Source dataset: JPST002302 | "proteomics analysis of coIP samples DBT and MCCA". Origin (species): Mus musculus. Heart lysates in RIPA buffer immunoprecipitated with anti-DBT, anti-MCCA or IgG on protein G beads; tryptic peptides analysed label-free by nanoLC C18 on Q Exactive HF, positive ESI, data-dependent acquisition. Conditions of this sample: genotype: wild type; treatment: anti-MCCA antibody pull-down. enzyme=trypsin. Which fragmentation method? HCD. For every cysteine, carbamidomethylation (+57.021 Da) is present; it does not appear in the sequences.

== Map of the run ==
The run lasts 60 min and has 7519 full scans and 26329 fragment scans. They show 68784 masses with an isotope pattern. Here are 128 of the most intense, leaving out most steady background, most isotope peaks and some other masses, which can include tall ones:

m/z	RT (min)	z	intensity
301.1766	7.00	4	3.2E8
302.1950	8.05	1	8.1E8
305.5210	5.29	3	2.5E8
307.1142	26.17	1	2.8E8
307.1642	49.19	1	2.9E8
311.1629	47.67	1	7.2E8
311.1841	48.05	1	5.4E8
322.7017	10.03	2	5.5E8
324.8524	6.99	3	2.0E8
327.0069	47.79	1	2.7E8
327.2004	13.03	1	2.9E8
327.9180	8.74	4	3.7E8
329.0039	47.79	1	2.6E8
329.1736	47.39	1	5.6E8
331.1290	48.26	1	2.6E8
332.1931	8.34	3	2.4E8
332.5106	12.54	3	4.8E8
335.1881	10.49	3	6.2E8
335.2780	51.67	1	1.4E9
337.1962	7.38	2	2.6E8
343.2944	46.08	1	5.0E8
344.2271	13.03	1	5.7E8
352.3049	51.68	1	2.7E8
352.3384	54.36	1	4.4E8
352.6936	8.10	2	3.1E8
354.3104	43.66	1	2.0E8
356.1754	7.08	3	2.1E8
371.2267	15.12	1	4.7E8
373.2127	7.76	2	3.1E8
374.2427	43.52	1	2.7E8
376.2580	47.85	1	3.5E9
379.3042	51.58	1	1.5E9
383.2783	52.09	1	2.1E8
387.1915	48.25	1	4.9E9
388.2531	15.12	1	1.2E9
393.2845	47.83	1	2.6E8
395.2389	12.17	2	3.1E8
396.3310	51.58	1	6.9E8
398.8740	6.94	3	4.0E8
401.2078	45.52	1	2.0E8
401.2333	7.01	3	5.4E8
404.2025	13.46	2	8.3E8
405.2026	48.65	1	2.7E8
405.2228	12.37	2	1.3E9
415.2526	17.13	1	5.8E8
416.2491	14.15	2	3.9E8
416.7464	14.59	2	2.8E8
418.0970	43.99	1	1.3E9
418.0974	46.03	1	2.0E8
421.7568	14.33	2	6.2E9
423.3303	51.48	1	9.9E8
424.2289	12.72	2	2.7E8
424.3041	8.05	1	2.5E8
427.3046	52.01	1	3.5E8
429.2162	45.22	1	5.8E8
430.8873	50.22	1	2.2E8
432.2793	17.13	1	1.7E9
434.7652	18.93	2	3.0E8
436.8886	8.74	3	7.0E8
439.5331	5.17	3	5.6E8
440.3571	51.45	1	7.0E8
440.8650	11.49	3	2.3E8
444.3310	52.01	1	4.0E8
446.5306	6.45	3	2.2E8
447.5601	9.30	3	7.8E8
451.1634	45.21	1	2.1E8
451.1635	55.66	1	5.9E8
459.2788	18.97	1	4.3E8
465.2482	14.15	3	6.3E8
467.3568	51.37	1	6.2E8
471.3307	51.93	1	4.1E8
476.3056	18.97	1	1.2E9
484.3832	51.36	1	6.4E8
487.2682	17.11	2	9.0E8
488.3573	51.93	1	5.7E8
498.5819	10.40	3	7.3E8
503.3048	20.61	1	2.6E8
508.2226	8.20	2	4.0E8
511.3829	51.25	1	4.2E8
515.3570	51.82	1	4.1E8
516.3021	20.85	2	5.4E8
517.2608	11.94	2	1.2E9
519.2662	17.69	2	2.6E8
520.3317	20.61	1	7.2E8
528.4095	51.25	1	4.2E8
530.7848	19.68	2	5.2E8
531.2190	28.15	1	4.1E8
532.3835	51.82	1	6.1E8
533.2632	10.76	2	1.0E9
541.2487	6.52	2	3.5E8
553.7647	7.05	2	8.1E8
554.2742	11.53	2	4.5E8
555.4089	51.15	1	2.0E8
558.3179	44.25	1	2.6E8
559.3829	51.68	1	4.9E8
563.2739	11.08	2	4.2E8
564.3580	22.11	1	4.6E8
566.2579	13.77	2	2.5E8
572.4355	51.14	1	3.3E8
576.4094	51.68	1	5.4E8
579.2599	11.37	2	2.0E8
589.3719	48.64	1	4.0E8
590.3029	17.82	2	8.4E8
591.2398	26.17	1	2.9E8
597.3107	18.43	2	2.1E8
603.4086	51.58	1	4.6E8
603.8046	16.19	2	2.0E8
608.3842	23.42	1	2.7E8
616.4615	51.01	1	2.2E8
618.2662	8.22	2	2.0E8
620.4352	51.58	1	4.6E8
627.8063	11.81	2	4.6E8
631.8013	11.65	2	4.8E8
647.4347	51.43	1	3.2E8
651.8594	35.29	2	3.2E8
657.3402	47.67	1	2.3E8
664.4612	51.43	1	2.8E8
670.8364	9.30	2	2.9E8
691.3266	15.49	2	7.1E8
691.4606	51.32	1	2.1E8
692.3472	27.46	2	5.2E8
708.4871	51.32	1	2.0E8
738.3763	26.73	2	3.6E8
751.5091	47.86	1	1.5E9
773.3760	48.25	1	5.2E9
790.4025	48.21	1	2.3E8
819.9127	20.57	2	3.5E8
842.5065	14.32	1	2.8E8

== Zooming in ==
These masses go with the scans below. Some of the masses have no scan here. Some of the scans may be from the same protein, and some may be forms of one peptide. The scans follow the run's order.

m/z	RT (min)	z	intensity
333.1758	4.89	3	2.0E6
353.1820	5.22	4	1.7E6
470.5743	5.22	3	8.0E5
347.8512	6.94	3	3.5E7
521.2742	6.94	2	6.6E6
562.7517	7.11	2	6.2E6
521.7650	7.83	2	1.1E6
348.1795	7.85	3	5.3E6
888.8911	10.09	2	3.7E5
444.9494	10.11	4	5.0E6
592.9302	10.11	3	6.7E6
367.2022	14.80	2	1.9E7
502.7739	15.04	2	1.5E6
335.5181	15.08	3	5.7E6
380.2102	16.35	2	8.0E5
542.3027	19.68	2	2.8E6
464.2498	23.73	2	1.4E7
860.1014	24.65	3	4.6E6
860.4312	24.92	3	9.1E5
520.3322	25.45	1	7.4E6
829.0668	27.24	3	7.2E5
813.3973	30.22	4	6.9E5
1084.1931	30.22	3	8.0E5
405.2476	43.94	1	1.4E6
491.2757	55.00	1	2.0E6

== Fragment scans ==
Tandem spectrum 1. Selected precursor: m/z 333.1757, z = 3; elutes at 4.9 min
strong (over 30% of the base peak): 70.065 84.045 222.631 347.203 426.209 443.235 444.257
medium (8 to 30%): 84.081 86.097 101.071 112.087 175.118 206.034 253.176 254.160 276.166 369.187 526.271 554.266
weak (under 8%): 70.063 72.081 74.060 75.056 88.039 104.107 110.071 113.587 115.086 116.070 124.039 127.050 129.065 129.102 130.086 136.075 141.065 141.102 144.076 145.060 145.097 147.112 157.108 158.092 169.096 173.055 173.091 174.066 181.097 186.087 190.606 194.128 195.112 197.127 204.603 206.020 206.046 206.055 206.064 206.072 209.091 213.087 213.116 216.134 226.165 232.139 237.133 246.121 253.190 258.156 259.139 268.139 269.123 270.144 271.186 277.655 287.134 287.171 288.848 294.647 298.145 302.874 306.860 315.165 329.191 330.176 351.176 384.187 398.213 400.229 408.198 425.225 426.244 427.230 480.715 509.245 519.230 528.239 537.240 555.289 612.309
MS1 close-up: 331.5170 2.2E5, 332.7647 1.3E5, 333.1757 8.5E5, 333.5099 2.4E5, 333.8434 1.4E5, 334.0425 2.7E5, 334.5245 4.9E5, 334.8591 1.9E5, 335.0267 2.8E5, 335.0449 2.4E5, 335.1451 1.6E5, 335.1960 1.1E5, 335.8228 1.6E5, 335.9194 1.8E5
Ranking:
1. RPDGQPATR: 99%
Protein: Basement membrane-specific heparan sulfate proteoglycan core protein (Hspg2, Q05793)
Peak identities:
- 175.118: y1
- 276.166: y2
- 347.203: y3
- 444.257: y4
- 222.631: y4^2
- 254.160: b2
- 369.187: b3
- 426.209: b4
- 554.266: b5
- 157.108: y1-18
- 158.092: y1-17
- 258.156: y2-18
- 259.139: y2-17
- 329.191: y3-18
- 330.176: y3-17
- 426.244: y4-18
- 427.230: y4-17
- 555.289: y5-17
- 277.655: y5-18^2
- 612.309: y6-17
- 237.133: b2-17
- 351.176: b3-18
- 408.198: b4-18
- 204.603: b4-18^2
- 537.240: b5-17
- 269.123: b5-17^2
- 226.165: a2
- 398.213: a4
- 526.271: a5
- 141.102: internal-PA-28
- 145.060: internal-DG-28
- 145.097: internal-AT-28
- 169.096: internal-PA
- 173.055: internal-DG
- 173.091: internal-AT
- 186.087: internal-GQ
- 213.087: internal-PD
- 270.144: internal-PAT
- 70.065: imm(P)
- 74.060: imm(T)
- 84.045: imm(Q-17)
- 88.039: imm(D)
- 101.071: imm(Q)
- 112.087: imm(R-17)

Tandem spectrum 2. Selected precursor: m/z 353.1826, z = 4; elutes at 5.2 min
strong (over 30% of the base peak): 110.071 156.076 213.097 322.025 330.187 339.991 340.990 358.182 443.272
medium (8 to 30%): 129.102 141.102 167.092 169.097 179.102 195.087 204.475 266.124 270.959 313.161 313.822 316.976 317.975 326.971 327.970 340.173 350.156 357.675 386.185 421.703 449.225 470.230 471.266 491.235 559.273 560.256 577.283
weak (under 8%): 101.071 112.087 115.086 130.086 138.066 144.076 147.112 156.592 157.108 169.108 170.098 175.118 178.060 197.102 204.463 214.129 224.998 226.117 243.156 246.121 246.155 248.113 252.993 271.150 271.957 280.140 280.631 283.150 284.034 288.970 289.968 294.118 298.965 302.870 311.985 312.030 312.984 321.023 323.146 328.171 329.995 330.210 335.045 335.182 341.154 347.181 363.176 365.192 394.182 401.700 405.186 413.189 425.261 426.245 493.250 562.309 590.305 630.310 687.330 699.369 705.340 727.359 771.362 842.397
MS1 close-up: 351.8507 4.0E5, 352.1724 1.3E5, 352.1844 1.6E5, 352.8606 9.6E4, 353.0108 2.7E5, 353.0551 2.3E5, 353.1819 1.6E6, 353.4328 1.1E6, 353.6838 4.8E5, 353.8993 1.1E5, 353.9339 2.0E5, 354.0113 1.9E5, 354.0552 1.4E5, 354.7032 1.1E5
Ranking:
1. RGGSLPAGHQVHGH: 99%
Protein: Basement membrane-specific heparan sulfate proteoglycan core protein (Hspg2, Q05793)
Peak identities:
- 156.076: y1
- 213.097: y2
- 350.156: y3
- 449.225: y4
- 577.283: y5
- 357.675: y6^2
- 771.362: y7
- 386.185: y7^2
- 842.397: y8
- 421.703: y8^2
- 470.230: y9^2
- 313.822: y9^3
- 214.129: b2
- 271.150: b3
- 358.182: b4
- 471.266: b5
- 138.066: y1-18
- 195.087: y2-18
- 560.256: y5-17
- 280.631: y5-17^2
- 413.189: y8-17^2
- 197.102: b2-17
- 340.173: b4-18
- 341.154: b4-17
- 590.305: b12-18^2
- 243.156: a3
- 330.187: a4
- 443.272: a5
- 141.102: internal-PA-28
- 169.097: internal-PA
- 226.117: internal-PAG
- 266.124: internal-HQ
- 323.146: internal-GHQ
- 363.176: internal-PAGH
- 365.192: internal-HQV
- 394.182: internal-AGHQ
- 491.235: internal-PAGHQ
- 101.071: imm(Q)
- 110.071: imm(H)
- 112.087: imm(R-17)

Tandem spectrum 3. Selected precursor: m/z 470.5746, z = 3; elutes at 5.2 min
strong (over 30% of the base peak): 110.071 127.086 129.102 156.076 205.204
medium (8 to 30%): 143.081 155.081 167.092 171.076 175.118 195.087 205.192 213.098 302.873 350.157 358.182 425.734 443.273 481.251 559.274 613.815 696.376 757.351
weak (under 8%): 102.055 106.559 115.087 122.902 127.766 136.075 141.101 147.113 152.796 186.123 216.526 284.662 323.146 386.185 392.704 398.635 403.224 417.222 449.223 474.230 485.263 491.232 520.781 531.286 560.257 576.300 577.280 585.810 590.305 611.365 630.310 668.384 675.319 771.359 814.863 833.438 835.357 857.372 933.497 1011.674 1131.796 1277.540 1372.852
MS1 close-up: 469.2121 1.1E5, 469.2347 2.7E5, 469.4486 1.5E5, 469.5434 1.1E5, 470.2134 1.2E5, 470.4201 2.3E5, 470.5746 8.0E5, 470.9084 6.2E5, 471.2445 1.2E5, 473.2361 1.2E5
Same neutral mass as scan 2, in a different charge state and at about the same time. Shared peaks include scan 2's b4, y1, y2, y3, y4, y5, y7 and y7^2.
Ranking:
1. RGGSLPAGHQVHGH: 99%
Protein: Basement membrane-specific heparan sulfate proteoglycan core protein (Hspg2, Q05793)
Peak identities:
- 156.076: y1
- 213.098: y2
- 350.157: y3
- 449.223: y4
- 577.280: y5
- 771.359: y7
- 386.185: y7^2
- 358.182: b4
- 284.662: b6^2
- 696.376: b8
- 833.438: b9
- 417.222: b9^2
- 481.251: b10^2
- 195.087: y2-18
- 560.257: y5-17
- 590.305: b12-18^2
- 668.384: a8
- 323.146: internal-GHQ
- 491.232: internal-PAGHQ
- 110.071: imm(H)

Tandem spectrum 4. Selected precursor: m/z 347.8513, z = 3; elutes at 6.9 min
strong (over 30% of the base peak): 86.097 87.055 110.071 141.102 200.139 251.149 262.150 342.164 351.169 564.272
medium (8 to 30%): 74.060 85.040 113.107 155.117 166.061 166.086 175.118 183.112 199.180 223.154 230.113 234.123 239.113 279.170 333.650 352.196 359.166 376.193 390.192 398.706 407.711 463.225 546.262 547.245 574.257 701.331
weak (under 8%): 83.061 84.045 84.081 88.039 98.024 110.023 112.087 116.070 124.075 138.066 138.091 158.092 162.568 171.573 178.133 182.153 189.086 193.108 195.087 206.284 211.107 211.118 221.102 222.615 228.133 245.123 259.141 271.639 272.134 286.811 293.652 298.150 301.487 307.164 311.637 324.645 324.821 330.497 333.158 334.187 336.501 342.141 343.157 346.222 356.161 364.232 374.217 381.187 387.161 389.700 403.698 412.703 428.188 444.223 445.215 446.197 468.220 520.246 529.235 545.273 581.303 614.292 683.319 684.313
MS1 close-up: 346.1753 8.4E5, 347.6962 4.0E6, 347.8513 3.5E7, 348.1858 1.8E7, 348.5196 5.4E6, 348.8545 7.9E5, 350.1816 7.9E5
Ranking:
1. NLIHTSNSR: 99%
Protein: Basement membrane-specific heparan sulfate proteoglycan core protein (Hspg2, Q05793)
Peak identities:
- 175.118: y1
- 262.150: y2
- 376.193: y3
- 463.225: y4
- 564.272: y5
- 701.331: y6
- 351.169: y6^2
- 407.711: y7^2
- 228.133: b2
- 158.092: y1-17
- 245.123: y2-17
- 359.166: y3-17
- 445.215: y4-18
- 446.197: y4-17
- 546.262: y5-18
- 547.245: y5-17
- 683.319: y6-18
- 342.164: y6-18^2
- 398.706: y7-18^2
- 211.107: b2-17
- 87.055: a1
- 200.139: a2
- 189.086: internal-TS
- 211.118: internal-HT-28
- 221.102: internal-HT-18
- 223.154: internal-IH-28
- 239.113: internal-HT
- 251.149: internal-IH
- 334.187: internal-IHT-18
- 352.196: internal-IHT
- 364.232: internal-LIH
- 74.060: imm(T)
- 86.097: imm(L/I)
- 110.071: imm(H)
- 112.087: imm(R-17)

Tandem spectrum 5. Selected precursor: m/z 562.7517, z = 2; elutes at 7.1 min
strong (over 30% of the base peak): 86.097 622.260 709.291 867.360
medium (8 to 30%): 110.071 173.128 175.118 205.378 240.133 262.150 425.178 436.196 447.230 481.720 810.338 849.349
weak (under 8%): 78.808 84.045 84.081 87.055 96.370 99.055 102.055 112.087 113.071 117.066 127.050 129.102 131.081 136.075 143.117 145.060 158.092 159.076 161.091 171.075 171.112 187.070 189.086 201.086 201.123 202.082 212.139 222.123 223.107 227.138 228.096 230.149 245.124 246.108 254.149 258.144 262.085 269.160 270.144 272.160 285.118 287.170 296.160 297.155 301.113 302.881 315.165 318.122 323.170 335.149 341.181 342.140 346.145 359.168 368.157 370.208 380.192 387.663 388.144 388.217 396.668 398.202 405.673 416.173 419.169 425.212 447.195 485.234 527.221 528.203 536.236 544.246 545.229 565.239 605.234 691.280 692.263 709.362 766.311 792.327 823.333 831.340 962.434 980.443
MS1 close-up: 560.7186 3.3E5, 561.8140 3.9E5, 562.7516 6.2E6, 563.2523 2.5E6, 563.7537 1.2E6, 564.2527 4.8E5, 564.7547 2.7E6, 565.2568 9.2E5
Ranking:
1. GSLGTSGETCR: 99%
Protein: Basement membrane-specific heparan sulfate proteoglycan core protein (Hspg2, Q05793)
Peak identities:
- 175.118: y1
- 335.149: y2
- 436.196: y3
- 565.239: y4
- 622.260: y5
- 709.291: y6
- 810.338: y7
- 405.673: y7^2
- 867.360: y8
- 980.443: y9
- 145.060: b2
- 258.144: b3
- 315.165: b4
- 158.092: y1-17
- 318.122: y2-17
- 419.169: y3-17
- 605.234: y5-17
- 691.280: y6-18
- 692.263: y6-17
- 346.145: y6-18^2
- 792.327: y7-18
- 396.668: y7-18^2
- 849.349: y8-18
- 425.178: y8-18^2
- 962.434: y9-18
- 481.720: y9-18^2
- 127.050: b2-18
- 240.133: b3-18
- 297.155: b4-18
- 398.202: b5-18
- 485.234: b6-18
- 117.066: a2
- 230.149: a3
- 287.170: a4
- 131.081: internal-GT-28
- 143.117: internal-LG-28
- 159.076: internal-GT
- 161.091: internal-TS-28
- 171.075: internal-TS-18
- 171.112: internal-LG
- 173.128: internal-SL-28
- 187.070: internal-GE
- 189.086: internal-TS
- 201.123: internal-SL
- 228.096: internal-GTS-18
- 246.108: internal-GTS
- 254.149: internal-LGT-18
- 262.085: internal-TC
- 272.160: internal-LGT
- 84.045: imm(E-18)
- 86.097: imm(L/I)
- 102.055: imm(E)
- 112.087: imm(R-17)

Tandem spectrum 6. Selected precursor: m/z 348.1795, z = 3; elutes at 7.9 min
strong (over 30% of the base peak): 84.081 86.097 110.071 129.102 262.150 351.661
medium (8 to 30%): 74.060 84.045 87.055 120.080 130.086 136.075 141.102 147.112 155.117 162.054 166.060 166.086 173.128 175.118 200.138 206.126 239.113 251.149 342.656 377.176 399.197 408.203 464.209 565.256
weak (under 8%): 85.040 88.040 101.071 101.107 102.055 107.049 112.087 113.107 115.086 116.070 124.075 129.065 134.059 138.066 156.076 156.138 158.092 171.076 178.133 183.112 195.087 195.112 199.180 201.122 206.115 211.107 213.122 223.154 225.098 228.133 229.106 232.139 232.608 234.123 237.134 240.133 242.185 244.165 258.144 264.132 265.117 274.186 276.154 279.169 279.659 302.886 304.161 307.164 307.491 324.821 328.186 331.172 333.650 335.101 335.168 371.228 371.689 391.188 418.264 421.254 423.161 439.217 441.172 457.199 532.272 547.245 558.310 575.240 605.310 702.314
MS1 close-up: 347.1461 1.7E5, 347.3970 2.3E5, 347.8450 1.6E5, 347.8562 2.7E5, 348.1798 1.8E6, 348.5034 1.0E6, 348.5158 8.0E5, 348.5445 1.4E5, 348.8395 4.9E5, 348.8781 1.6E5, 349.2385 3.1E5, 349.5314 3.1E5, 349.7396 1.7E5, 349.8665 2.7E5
Relative to scan 4, this peptide measures about 0.98 Da heavier. Recurring here: that scan's b2, y1 and y2. Moved by the same mass, divided by the ion's charge: that scan's y3 to 377.176, y4 to 464.209, y5 to 565.256, y6 to 702.314, y6^2 to 351.661.
Ranking:
1. NLIHTSN[Deamidated]SR: 99%
Protein: Basement membrane-specific heparan sulfate proteoglycan core protein (Hspg2, Q05793)
Peak identities:
- 175.118: y1
- 262.150: y2
- 377.176: y3
- 464.209: y4
- 232.608: y4^2
- 565.256: y5
- 702.314: y6
- 351.661: y6^2
- 408.203: y7^2
- 228.133: b2
- 158.092: y1-17
- 547.245: y5-18
- 342.656: y6-18^2
- 399.197: y7-18^2
- 211.107: b2-17
- 87.055: a1
- 200.138: a2
- 223.154: internal-IH-28
- 239.113: internal-HT
- 251.149: internal-IH
- 441.172: internal-HTSN[Deamidated]
- 74.060: imm(T)
- 86.097: imm(L/I)
- 110.071: imm(H)
- 112.087: imm(R-17)

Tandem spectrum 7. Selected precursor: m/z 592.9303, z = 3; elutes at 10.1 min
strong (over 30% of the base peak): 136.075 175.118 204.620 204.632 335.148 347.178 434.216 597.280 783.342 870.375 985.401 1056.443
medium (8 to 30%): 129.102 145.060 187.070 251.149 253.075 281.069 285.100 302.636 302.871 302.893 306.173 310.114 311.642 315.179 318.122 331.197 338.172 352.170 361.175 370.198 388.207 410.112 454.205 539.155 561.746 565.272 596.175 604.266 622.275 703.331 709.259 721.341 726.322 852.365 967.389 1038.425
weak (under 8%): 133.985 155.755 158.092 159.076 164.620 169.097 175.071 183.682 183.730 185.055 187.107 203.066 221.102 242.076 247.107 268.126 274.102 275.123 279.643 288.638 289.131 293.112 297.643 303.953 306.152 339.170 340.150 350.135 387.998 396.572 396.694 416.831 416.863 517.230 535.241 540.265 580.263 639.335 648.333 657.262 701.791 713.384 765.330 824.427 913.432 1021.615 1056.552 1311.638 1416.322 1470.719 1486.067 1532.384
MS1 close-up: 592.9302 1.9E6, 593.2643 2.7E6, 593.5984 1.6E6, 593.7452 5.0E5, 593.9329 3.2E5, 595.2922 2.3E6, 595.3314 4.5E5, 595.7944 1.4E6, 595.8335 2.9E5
Ranking:
1. LHHM[Oxidation]SVADSGEYVCR: 99%
Protein: Basement membrane-specific heparan sulfate proteoglycan core protein (Hspg2, Q05793)
Peak identities:
- 175.118: y1
- 335.148: y2
- 434.216: y3
- 597.280: y4
- 726.322: y5
- 783.342: y6
- 870.375: y7
- 985.401: y8
- 1056.443: y9
- 251.149: b2
- 388.207: b3
- 535.241: b4
- 268.126: b4^2
- 622.275: b5
- 311.642: b5^2
- 721.341: b6
- 361.175: b6^2
- 396.694: b7^2
- 454.205: b8^2
- 158.092: y1-17
- 318.122: y2-17
- 765.330: y6-18
- 852.365: y7-18
- 967.389: y8-18
- 1038.425: y9-18
- 370.198: b3-18
- 517.230: b4-18
- 604.266: b5-18
- 302.636: b5-18^2
- 703.331: b6-18
- 352.170: b6-18^2
- 145.060: internal-SG
- 159.076: internal-AD-28
- 169.097: internal-SV-18
- 175.071: internal-DS-28
- 185.055: internal-DS-18
- 187.070: internal-AD
- 187.107: internal-SV
- 203.066: internal-DS
- 274.102: internal-ADS
- 275.123: internal-HH
- 285.100: internal-HM[Oxidation]
- 293.112: internal-EY
- 350.135: internal-GEY
- 136.075: imm(Y)

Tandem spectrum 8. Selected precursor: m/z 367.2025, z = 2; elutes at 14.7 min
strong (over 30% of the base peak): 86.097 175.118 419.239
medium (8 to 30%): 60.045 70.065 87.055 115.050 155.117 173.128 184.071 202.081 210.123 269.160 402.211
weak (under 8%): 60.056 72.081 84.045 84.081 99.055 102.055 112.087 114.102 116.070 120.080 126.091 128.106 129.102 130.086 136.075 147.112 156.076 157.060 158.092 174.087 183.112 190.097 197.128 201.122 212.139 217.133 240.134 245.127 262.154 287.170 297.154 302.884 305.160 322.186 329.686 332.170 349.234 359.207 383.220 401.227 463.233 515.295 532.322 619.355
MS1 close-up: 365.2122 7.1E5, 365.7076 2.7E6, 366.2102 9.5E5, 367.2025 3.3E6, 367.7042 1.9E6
Ranking:
1. GGSLPFR: 99%
Protein: Basement membrane-specific heparan sulfate proteoglycan core protein (Hspg2, Q05793)
Peak identities:
- 175.118: y1
- 322.186: y2
- 419.239: y3
- 532.322: y4
- 619.355: y5
- 115.050: b2
- 202.081: b3
- 158.092: y1-17
- 305.160: y2-17
- 401.227: y3-18
- 402.211: y3-17
- 515.295: y4-17
- 329.686: y6-18^2
- 184.071: b3-18
- 297.154: b4-18
- 87.055: a2
- 174.087: a3
- 173.128: internal-SL-28
- 183.112: internal-SL-18
- 201.122: internal-SL
- 217.133: internal-PF-28
- 245.127: internal-PF
- 60.045: imm(S)
- 70.065: imm(P)
- 86.097: imm(L/I)
- 112.087: imm(R-17)
- 120.080: imm(F)

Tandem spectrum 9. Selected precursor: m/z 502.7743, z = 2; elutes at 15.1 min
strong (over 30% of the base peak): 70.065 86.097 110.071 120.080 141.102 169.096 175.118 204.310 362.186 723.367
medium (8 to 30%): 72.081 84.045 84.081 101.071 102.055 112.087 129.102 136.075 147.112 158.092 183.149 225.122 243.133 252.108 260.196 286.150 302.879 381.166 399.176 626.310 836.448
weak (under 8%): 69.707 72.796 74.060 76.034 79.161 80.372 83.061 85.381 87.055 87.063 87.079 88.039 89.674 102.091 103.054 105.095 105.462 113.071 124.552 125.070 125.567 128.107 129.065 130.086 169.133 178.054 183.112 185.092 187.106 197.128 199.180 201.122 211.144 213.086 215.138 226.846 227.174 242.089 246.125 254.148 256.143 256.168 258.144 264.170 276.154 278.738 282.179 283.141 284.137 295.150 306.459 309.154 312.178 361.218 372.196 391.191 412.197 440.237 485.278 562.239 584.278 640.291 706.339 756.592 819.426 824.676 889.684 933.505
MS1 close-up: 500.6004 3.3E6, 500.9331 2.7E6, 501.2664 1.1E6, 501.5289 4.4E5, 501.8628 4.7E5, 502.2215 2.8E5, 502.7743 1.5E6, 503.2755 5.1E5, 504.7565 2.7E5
Ranking:
1. APLPWQHR: 99%
Protein: Basement membrane-specific heparan sulfate proteoglycan core protein (Hspg2, Q05793)
Peak identities:
- 175.118: y1
- 312.178: y2
- 440.237: y3
- 626.310: y4
- 723.367: y5
- 362.186: y5^2
- 836.448: y6
- 933.505: y7
- 169.096: b2
- 282.179: b3
- 158.092: y1-17
- 295.150: y2-17
- 706.339: y5-17
- 819.426: y6-17
- 264.170: b3-18
- 361.218: b4-18
- 141.102: a2
- 183.149: internal-PL-28
- 211.144: internal-PL
- 256.143: internal-PW-28
- 284.137: internal-PW
- 412.197: internal-PWQ
- 70.065: imm(P)
- 84.045: imm(Q-17)
- 86.097: imm(L/I)
- 101.071: imm(Q)
- 110.071: imm(H)
- 112.087: imm(R-17)

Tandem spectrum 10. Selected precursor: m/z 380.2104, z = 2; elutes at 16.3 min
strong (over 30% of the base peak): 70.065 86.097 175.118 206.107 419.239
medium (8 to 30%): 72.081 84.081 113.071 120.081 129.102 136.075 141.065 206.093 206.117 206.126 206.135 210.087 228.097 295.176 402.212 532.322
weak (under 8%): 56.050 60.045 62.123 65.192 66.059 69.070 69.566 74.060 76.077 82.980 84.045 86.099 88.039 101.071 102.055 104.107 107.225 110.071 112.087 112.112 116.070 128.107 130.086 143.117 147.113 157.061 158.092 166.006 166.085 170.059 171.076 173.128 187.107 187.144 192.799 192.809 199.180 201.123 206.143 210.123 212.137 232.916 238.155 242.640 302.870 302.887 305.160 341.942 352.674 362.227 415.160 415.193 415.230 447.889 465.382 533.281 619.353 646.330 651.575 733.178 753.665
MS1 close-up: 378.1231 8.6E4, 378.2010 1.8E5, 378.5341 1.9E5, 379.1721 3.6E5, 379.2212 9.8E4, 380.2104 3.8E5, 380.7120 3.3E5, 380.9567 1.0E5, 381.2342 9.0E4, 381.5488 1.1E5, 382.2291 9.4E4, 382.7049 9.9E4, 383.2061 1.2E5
Against scan 8, this peptide measures about 26.02 Da heavier. Recurring here: scan 8's y1, y3, y4 and y5. Shifted by that mass: that scan's b2 to 141.065, b3 to 228.097.
Ranking:
1. [Delta:H(2)C(2)]-GGSLPFR: 85%
Protein: Basement membrane-specific heparan sulfate proteoglycan core protein (Hspg2, Q05793)
Peak identities:
- 175.118: y1
- 419.239: y3
- 532.322: y4
- 619.353: y5
- 84.045: b1
- 141.065: b2
- 228.097: b3
- 158.092: y1-17
- 305.160: y2-17
- 402.212: y3-17
- 210.087: b3-18
- 56.050: a1
- 113.071: a2
- 173.128: internal-SL-28
- 201.123: internal-SL
- 60.045: imm(S)
- 70.065: imm(P)
- 86.097: imm(L/I)
- 112.087: imm(R-17)
- 120.081: imm(F)

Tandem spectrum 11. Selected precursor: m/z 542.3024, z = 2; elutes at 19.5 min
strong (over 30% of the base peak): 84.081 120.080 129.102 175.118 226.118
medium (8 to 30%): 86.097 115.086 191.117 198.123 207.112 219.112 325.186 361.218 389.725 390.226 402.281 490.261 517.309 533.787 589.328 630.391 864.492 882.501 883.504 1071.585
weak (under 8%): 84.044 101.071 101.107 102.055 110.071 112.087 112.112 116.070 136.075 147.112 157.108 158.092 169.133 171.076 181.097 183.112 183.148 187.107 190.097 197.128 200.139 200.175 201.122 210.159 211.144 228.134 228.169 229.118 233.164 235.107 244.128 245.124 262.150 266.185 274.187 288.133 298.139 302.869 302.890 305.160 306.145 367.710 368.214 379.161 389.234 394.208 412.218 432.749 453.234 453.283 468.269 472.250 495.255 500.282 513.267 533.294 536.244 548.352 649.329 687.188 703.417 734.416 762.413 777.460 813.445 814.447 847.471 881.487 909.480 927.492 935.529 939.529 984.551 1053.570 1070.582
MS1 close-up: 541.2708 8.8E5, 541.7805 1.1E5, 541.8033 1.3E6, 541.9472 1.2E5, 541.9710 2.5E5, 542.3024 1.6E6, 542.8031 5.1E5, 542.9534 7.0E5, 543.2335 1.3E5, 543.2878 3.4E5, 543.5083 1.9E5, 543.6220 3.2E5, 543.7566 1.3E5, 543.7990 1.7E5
Ranking:
1. FASFIDKVR as its M+1 isotope: 90%
Protein: Keratin, type II cytoskeletal 1 (KRT1, P04264, Homo sapiens) (or a close relative), a common contaminant
Peak identities:
- 175.118: y1
- 274.187: y2
- 402.281: y3
- 517.309: y4
- 630.391: y5
- 777.460: y6
- 389.234: y6^2
- 864.492: y7
- 432.749: y7^2
- 935.529: y8
- 468.269: y8^2
- 219.112: b2
- 306.145: b3
- 157.108: y1-18
- 158.092: y1-17
- 500.282: y4-17
- 847.471: y7-17
- 288.133: b3-18
- 191.117: a2
- 533.294: prec-17^2
- 84.081: imm(K-17)
- 86.097: imm(L/I)
- 101.107: imm(K)
- 112.087: imm(R-17)
- 120.080: imm(F)
Likely also present: RSYEIIFR/2 at m/z 542.30, with b4 536.244, y4 548.352, b5 649.329, b6 762.413, b7 909.480, y7 927.492

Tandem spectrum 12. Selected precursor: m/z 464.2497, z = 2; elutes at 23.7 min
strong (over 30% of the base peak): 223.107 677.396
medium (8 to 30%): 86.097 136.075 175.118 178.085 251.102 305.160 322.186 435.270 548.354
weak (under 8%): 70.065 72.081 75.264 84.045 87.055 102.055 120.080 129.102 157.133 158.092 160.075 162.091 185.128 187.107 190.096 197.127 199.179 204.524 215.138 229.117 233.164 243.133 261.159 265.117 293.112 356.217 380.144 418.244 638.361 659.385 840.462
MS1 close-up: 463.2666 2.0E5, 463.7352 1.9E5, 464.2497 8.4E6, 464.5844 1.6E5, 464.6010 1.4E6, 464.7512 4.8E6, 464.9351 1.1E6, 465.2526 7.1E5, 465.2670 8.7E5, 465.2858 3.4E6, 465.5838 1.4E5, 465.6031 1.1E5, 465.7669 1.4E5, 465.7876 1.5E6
Ranking:
1. SYEIIFR: 99%
Protein: Basement membrane-specific heparan sulfate proteoglycan core protein (Hspg2, Q05793)
Peak identities:
- 175.118: y1
- 322.186: y2
- 435.270: y3
- 548.354: y4
- 677.396: y5
- 840.462: y6
- 251.102: b2
- 380.144: b3
- 158.092: y1-17
- 305.160: y2-17
- 418.244: y3-17
- 659.385: y5-18
- 223.107: a2
- 215.138: internal-EI-28
- 233.164: internal-IF-28
- 243.133: internal-EI
- 261.159: internal-IF
- 265.117: internal-YE-28
- 293.112: internal-YE
- 356.217: internal-EII
- 84.045: imm(E-18)
- 86.097: imm(L/I)
- 102.055: imm(E)
- 120.080: imm(F)
- 136.075: imm(Y)

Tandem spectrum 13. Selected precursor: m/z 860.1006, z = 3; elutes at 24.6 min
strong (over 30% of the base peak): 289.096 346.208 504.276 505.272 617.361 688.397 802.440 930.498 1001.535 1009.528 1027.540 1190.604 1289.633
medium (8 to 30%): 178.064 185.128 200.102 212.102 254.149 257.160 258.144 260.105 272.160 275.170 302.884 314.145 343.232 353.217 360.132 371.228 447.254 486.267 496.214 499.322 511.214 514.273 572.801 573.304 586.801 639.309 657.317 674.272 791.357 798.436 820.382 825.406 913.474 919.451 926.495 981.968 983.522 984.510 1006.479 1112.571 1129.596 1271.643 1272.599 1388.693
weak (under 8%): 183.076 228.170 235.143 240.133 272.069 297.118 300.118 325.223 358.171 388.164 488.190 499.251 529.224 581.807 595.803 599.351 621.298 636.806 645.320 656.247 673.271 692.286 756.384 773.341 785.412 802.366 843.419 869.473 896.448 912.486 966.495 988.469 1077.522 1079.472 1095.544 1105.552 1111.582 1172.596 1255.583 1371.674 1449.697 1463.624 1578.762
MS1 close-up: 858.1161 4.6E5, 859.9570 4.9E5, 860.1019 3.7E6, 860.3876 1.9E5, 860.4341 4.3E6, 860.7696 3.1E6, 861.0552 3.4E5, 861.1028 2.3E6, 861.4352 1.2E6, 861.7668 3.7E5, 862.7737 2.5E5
Ranking:
1. IASVKPSDAGTYVCQAQNALGTAQK: 99%
Protein: Basement membrane-specific heparan sulfate proteoglycan core protein (Hspg2, Q05793)
Peak identities:
- 275.170: y2
- 346.208: y3
- 447.254: y4
- 504.276: y5
- 617.361: y6
- 688.397: y7
- 802.440: y8
- 930.498: y9
- 1001.535: y10
- 1129.596: y11
- 1289.633: y12
- 645.320: y12^2
- 1388.693: y13
- 185.128: b2
- 272.160: b3
- 371.228: b4
- 499.322: b5
- 798.436: b8
- 869.473: b9
- 926.495: b10
- 1027.540: b11
- 514.273: b11^2
- 1190.604: b12
- 595.803: b12^2
- 1449.697: b14
- 257.160: y2-18
- 258.144: y2-17
- 486.267: y5-18
- 599.351: y6-18
- 785.412: y8-17
- 912.486: y9-18
- 913.474: y9-17
- 983.522: y10-18
- 984.510: y10-17
- 1111.582: y11-18
- 1112.571: y11-17
- 1272.599: y12-17
- 636.806: y12-17^2
- 1371.674: y13-17
- 254.149: b3-18
- 353.217: b4-18
- 1009.528: b11-18
- 505.272: b11-18^2
- 1172.596: b12-18
- 586.801: b12-18^2
- 343.232: a4
- 200.102: internal-QA
- 228.170: internal-VK
- 260.105: internal-VC
- 289.096: internal-CQ
- 300.118: internal-PSD
- 314.145: internal-AQN
- 325.223: internal-VKP
- 358.171: internal-GTAQ
- 360.132: internal-CQA
- 388.164: internal-VCQ
- 488.190: internal-CQAQ
- 529.224: internal-PSDAGT

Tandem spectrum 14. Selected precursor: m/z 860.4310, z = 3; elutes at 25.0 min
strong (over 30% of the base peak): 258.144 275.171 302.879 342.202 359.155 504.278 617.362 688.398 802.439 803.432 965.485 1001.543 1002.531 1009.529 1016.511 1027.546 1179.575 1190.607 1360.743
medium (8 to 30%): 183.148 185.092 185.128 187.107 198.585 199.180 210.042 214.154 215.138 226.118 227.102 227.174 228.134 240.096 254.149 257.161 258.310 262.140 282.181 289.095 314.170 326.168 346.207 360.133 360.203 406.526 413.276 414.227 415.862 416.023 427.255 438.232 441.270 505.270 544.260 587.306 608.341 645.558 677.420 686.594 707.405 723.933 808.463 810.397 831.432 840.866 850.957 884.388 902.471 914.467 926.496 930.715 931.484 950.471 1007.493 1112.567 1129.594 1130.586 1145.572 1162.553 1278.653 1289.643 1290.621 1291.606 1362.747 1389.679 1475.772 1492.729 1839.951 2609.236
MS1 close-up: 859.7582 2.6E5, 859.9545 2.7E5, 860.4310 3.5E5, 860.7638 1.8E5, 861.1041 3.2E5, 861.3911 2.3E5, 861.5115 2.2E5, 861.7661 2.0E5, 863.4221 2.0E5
Ranking:
1. IASVKPSDAGTYVCQAQ[Deamidated]NALGTAQK: 50%
2. IASVKPSDAGTYVCQAQN[Deamidated]ALGTAQK: 50%
These differ only in where the modification sits.
Protein: Basement membrane-specific heparan sulfate proteoglycan core protein (Hspg2, Q05793)
Peak identities, assuming the first:
- 275.171: y2
- 346.207: y3
- 504.278: y5
- 617.362: y6
- 688.398: y7
- 802.439: y8
- 931.484: y9
- 1002.531: y10
- 1130.586: y11
- 1290.621: y12
- 1389.679: y13
- 185.128: b2
- 342.202: b7^2
- 926.496: b10
- 1027.546: b11
- 1190.607: b12
- 257.161: y2-18
- 258.144: y2-17
- 914.467: y9-17
- 1112.567: y11-18
- 1145.572: y22-18^2
- 254.149: b3-18
- 1009.529: b11-18
- 505.270: b11-18^2
- 360.133: internal-CQA

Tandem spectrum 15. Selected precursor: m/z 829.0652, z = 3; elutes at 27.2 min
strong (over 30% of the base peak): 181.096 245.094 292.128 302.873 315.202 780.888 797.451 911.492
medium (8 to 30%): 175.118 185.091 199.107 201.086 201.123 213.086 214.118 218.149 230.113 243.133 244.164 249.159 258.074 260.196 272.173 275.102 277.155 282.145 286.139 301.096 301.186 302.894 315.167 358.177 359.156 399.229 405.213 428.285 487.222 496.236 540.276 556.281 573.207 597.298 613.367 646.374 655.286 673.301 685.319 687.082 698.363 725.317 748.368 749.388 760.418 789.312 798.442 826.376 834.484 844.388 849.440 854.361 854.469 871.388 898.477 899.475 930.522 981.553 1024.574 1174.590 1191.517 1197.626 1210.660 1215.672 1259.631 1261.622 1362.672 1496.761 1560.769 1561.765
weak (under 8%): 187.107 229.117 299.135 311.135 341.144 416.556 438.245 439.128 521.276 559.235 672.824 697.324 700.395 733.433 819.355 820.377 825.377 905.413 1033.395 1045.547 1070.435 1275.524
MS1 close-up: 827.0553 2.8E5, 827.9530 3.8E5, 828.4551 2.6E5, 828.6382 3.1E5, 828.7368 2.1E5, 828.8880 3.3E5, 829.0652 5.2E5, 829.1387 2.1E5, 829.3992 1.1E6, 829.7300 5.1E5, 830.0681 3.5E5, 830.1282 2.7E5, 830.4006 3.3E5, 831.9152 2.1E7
Ranking:
1. CSATGNPTPM[Oxidation]LEWIGGPSGQLPAK: 99%
Protein: Basement membrane-specific heparan sulfate proteoglycan core protein (Hspg2, Q05793)
Peak identities:
- 218.149: y2
- 315.202: y3
- 428.285: y4
- 613.367: y6
- 700.395: y7
- 797.451: y8
- 399.229: y8^2
- 854.469: y9
- 911.492: y10
- 1024.574: y11
- 1210.660: y12
- 899.475: y17^2
- 789.312: b8
- 1033.395: b10
- 1275.524: b12
- 201.123: y2-17
- 301.096: b3-18
- 573.207: b6-18
- 230.113: internal-ATG
- 299.135: internal-GGPS
- 358.177: internal-PM[Oxidation]L
- 487.222: internal-PM[Oxidation]LE
- 556.281: internal-PTPM[Oxidation]L
- 673.301: internal-PM[Oxidation]LEW
- 685.319: internal-PTPM[Oxidation]LE

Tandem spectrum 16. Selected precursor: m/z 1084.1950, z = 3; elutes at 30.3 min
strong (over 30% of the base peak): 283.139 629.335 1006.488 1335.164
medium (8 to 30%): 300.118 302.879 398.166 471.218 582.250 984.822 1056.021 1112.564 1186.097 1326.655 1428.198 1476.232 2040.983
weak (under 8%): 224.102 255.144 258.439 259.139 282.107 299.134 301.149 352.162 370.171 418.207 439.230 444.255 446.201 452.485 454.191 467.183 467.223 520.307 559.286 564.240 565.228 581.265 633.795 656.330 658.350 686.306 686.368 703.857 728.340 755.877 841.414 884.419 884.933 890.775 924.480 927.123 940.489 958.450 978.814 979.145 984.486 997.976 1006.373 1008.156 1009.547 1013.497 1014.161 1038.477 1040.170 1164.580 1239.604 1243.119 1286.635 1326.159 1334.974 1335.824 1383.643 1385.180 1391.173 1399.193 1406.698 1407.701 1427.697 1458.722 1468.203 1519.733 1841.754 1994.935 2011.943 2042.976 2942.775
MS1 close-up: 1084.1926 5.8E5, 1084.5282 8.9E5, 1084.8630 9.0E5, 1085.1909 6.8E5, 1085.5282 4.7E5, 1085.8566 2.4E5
Ranking:
1. DPSPGQPSNFIVPFQEQAWQRPDGQPATR: 99%
Protein: Basement membrane-specific heparan sulfate proteoglycan core protein (Hspg2, Q05793)
Peak identities:
- 444.255: y4
- 629.335: y6
- 841.414: y8
- 656.330: y11^2
- 755.877: y13^2
- 884.419: y15^2
- 1006.488: y17^2
- 1056.021: y18^2
- 1112.564: y19^2
- 1186.097: y20^2
- 1243.119: y21^2
- 1286.635: y22^2
- 1335.164: y23^2
- 1399.193: y24^2
- 1427.697: y25^2
- 1476.232: y26^2
- 984.486: y26^3
- 1519.733: y27^2
- 1013.497: y27^3
- 300.118: b3
- 454.191: b5
- 582.250: b6
- 1239.604: b12
- 259.139: y2-17
- 1994.935: y17-17
- 997.976: y17-17^2
- 1326.159: y23-18^2
- 1326.655: y23-17^2
- 282.107: b3-18
- 564.240: b6-18
- 565.228: b6-17
- 283.139: internal-PGQ
- 299.134: internal-PSN
- 370.171: internal-SPGQ
- 398.166: internal-PDGQ
- 446.201: internal-PSNF
- 467.223: internal-PSPGQ
- 559.286: internal-PSNFI
- 581.265: internal-PGQPSN
- 658.350: internal-PSNFIV
- 984.822: y26^3 13C
- 1428.198: y25^2 13C

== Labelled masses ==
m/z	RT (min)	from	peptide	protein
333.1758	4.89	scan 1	RPDGQPATR	Hspg2
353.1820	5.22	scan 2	RGGSLPAGHQVHGH	Hspg2
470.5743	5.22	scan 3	RGGSLPAGHQVHGH	Hspg2
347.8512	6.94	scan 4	NLIHTSNSR	Hspg2
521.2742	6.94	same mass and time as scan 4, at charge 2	NLIHTSNSR	Hspg2
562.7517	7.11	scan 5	GSLGTSGETCR	Hspg2
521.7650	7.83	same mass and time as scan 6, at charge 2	NLIHTSN[Deamidated]SR	Hspg2
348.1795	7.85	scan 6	NLIHTSN[Deamidated]SR	Hspg2
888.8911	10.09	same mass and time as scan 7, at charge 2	LHHM[Oxidation]SVADSGEYVCR	Hspg2
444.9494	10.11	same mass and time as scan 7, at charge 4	LHHM[Oxidation]SVADSGEYVCR	Hspg2
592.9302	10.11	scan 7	LHHM[Oxidation]SVADSGEYVCR	Hspg2
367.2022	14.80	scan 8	GGSLPFR	Hspg2
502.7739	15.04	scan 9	APLPWQHR	Hspg2
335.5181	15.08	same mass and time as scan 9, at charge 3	APLPWQHR	Hspg2
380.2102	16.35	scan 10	[Delta:H(2)C(2)]-GGSLPFR	Hspg2
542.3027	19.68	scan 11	FASFIDKVR as its M+1 isotope	KRT1 of Homo sapiens (or a close relative), a contaminant
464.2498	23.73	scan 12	SYEIIFR	Hspg2
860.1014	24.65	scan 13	IASVKPSDAGTYVCQAQNALGTAQK	Hspg2
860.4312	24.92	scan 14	IASVKPSDAGTYVCQAQ[Deamidated]NALGTAQK (site uncertain)	Hspg2
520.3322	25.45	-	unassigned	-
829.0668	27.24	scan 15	CSATGNPTPM[Oxidation]LEWIGGPSGQLPAK	Hspg2
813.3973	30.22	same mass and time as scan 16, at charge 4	DPSPGQPSNFIVPFQEQAWQRPDGQPATR	Hspg2
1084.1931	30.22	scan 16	DPSPGQPSNFIVPFQEQAWQRPDGQPATR	Hspg2
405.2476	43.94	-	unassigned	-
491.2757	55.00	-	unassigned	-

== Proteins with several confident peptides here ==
- Scans 1, 2, 3, 4, 5, 6, 7, 8, 9, 10, 12, 13, 14, 15 and 16: 11 peptides of Basement membrane-specific heparan sulfate proteoglycan core protein (Hspg2, Q05793). These scans cover residues 883-893, 1046-1074, 1458-1464, 1749-1757, 1886-1909, 1992-1998, 2008-2022, 2185-2198, 2493-2517 and 2571-2578 of its 3707 residues.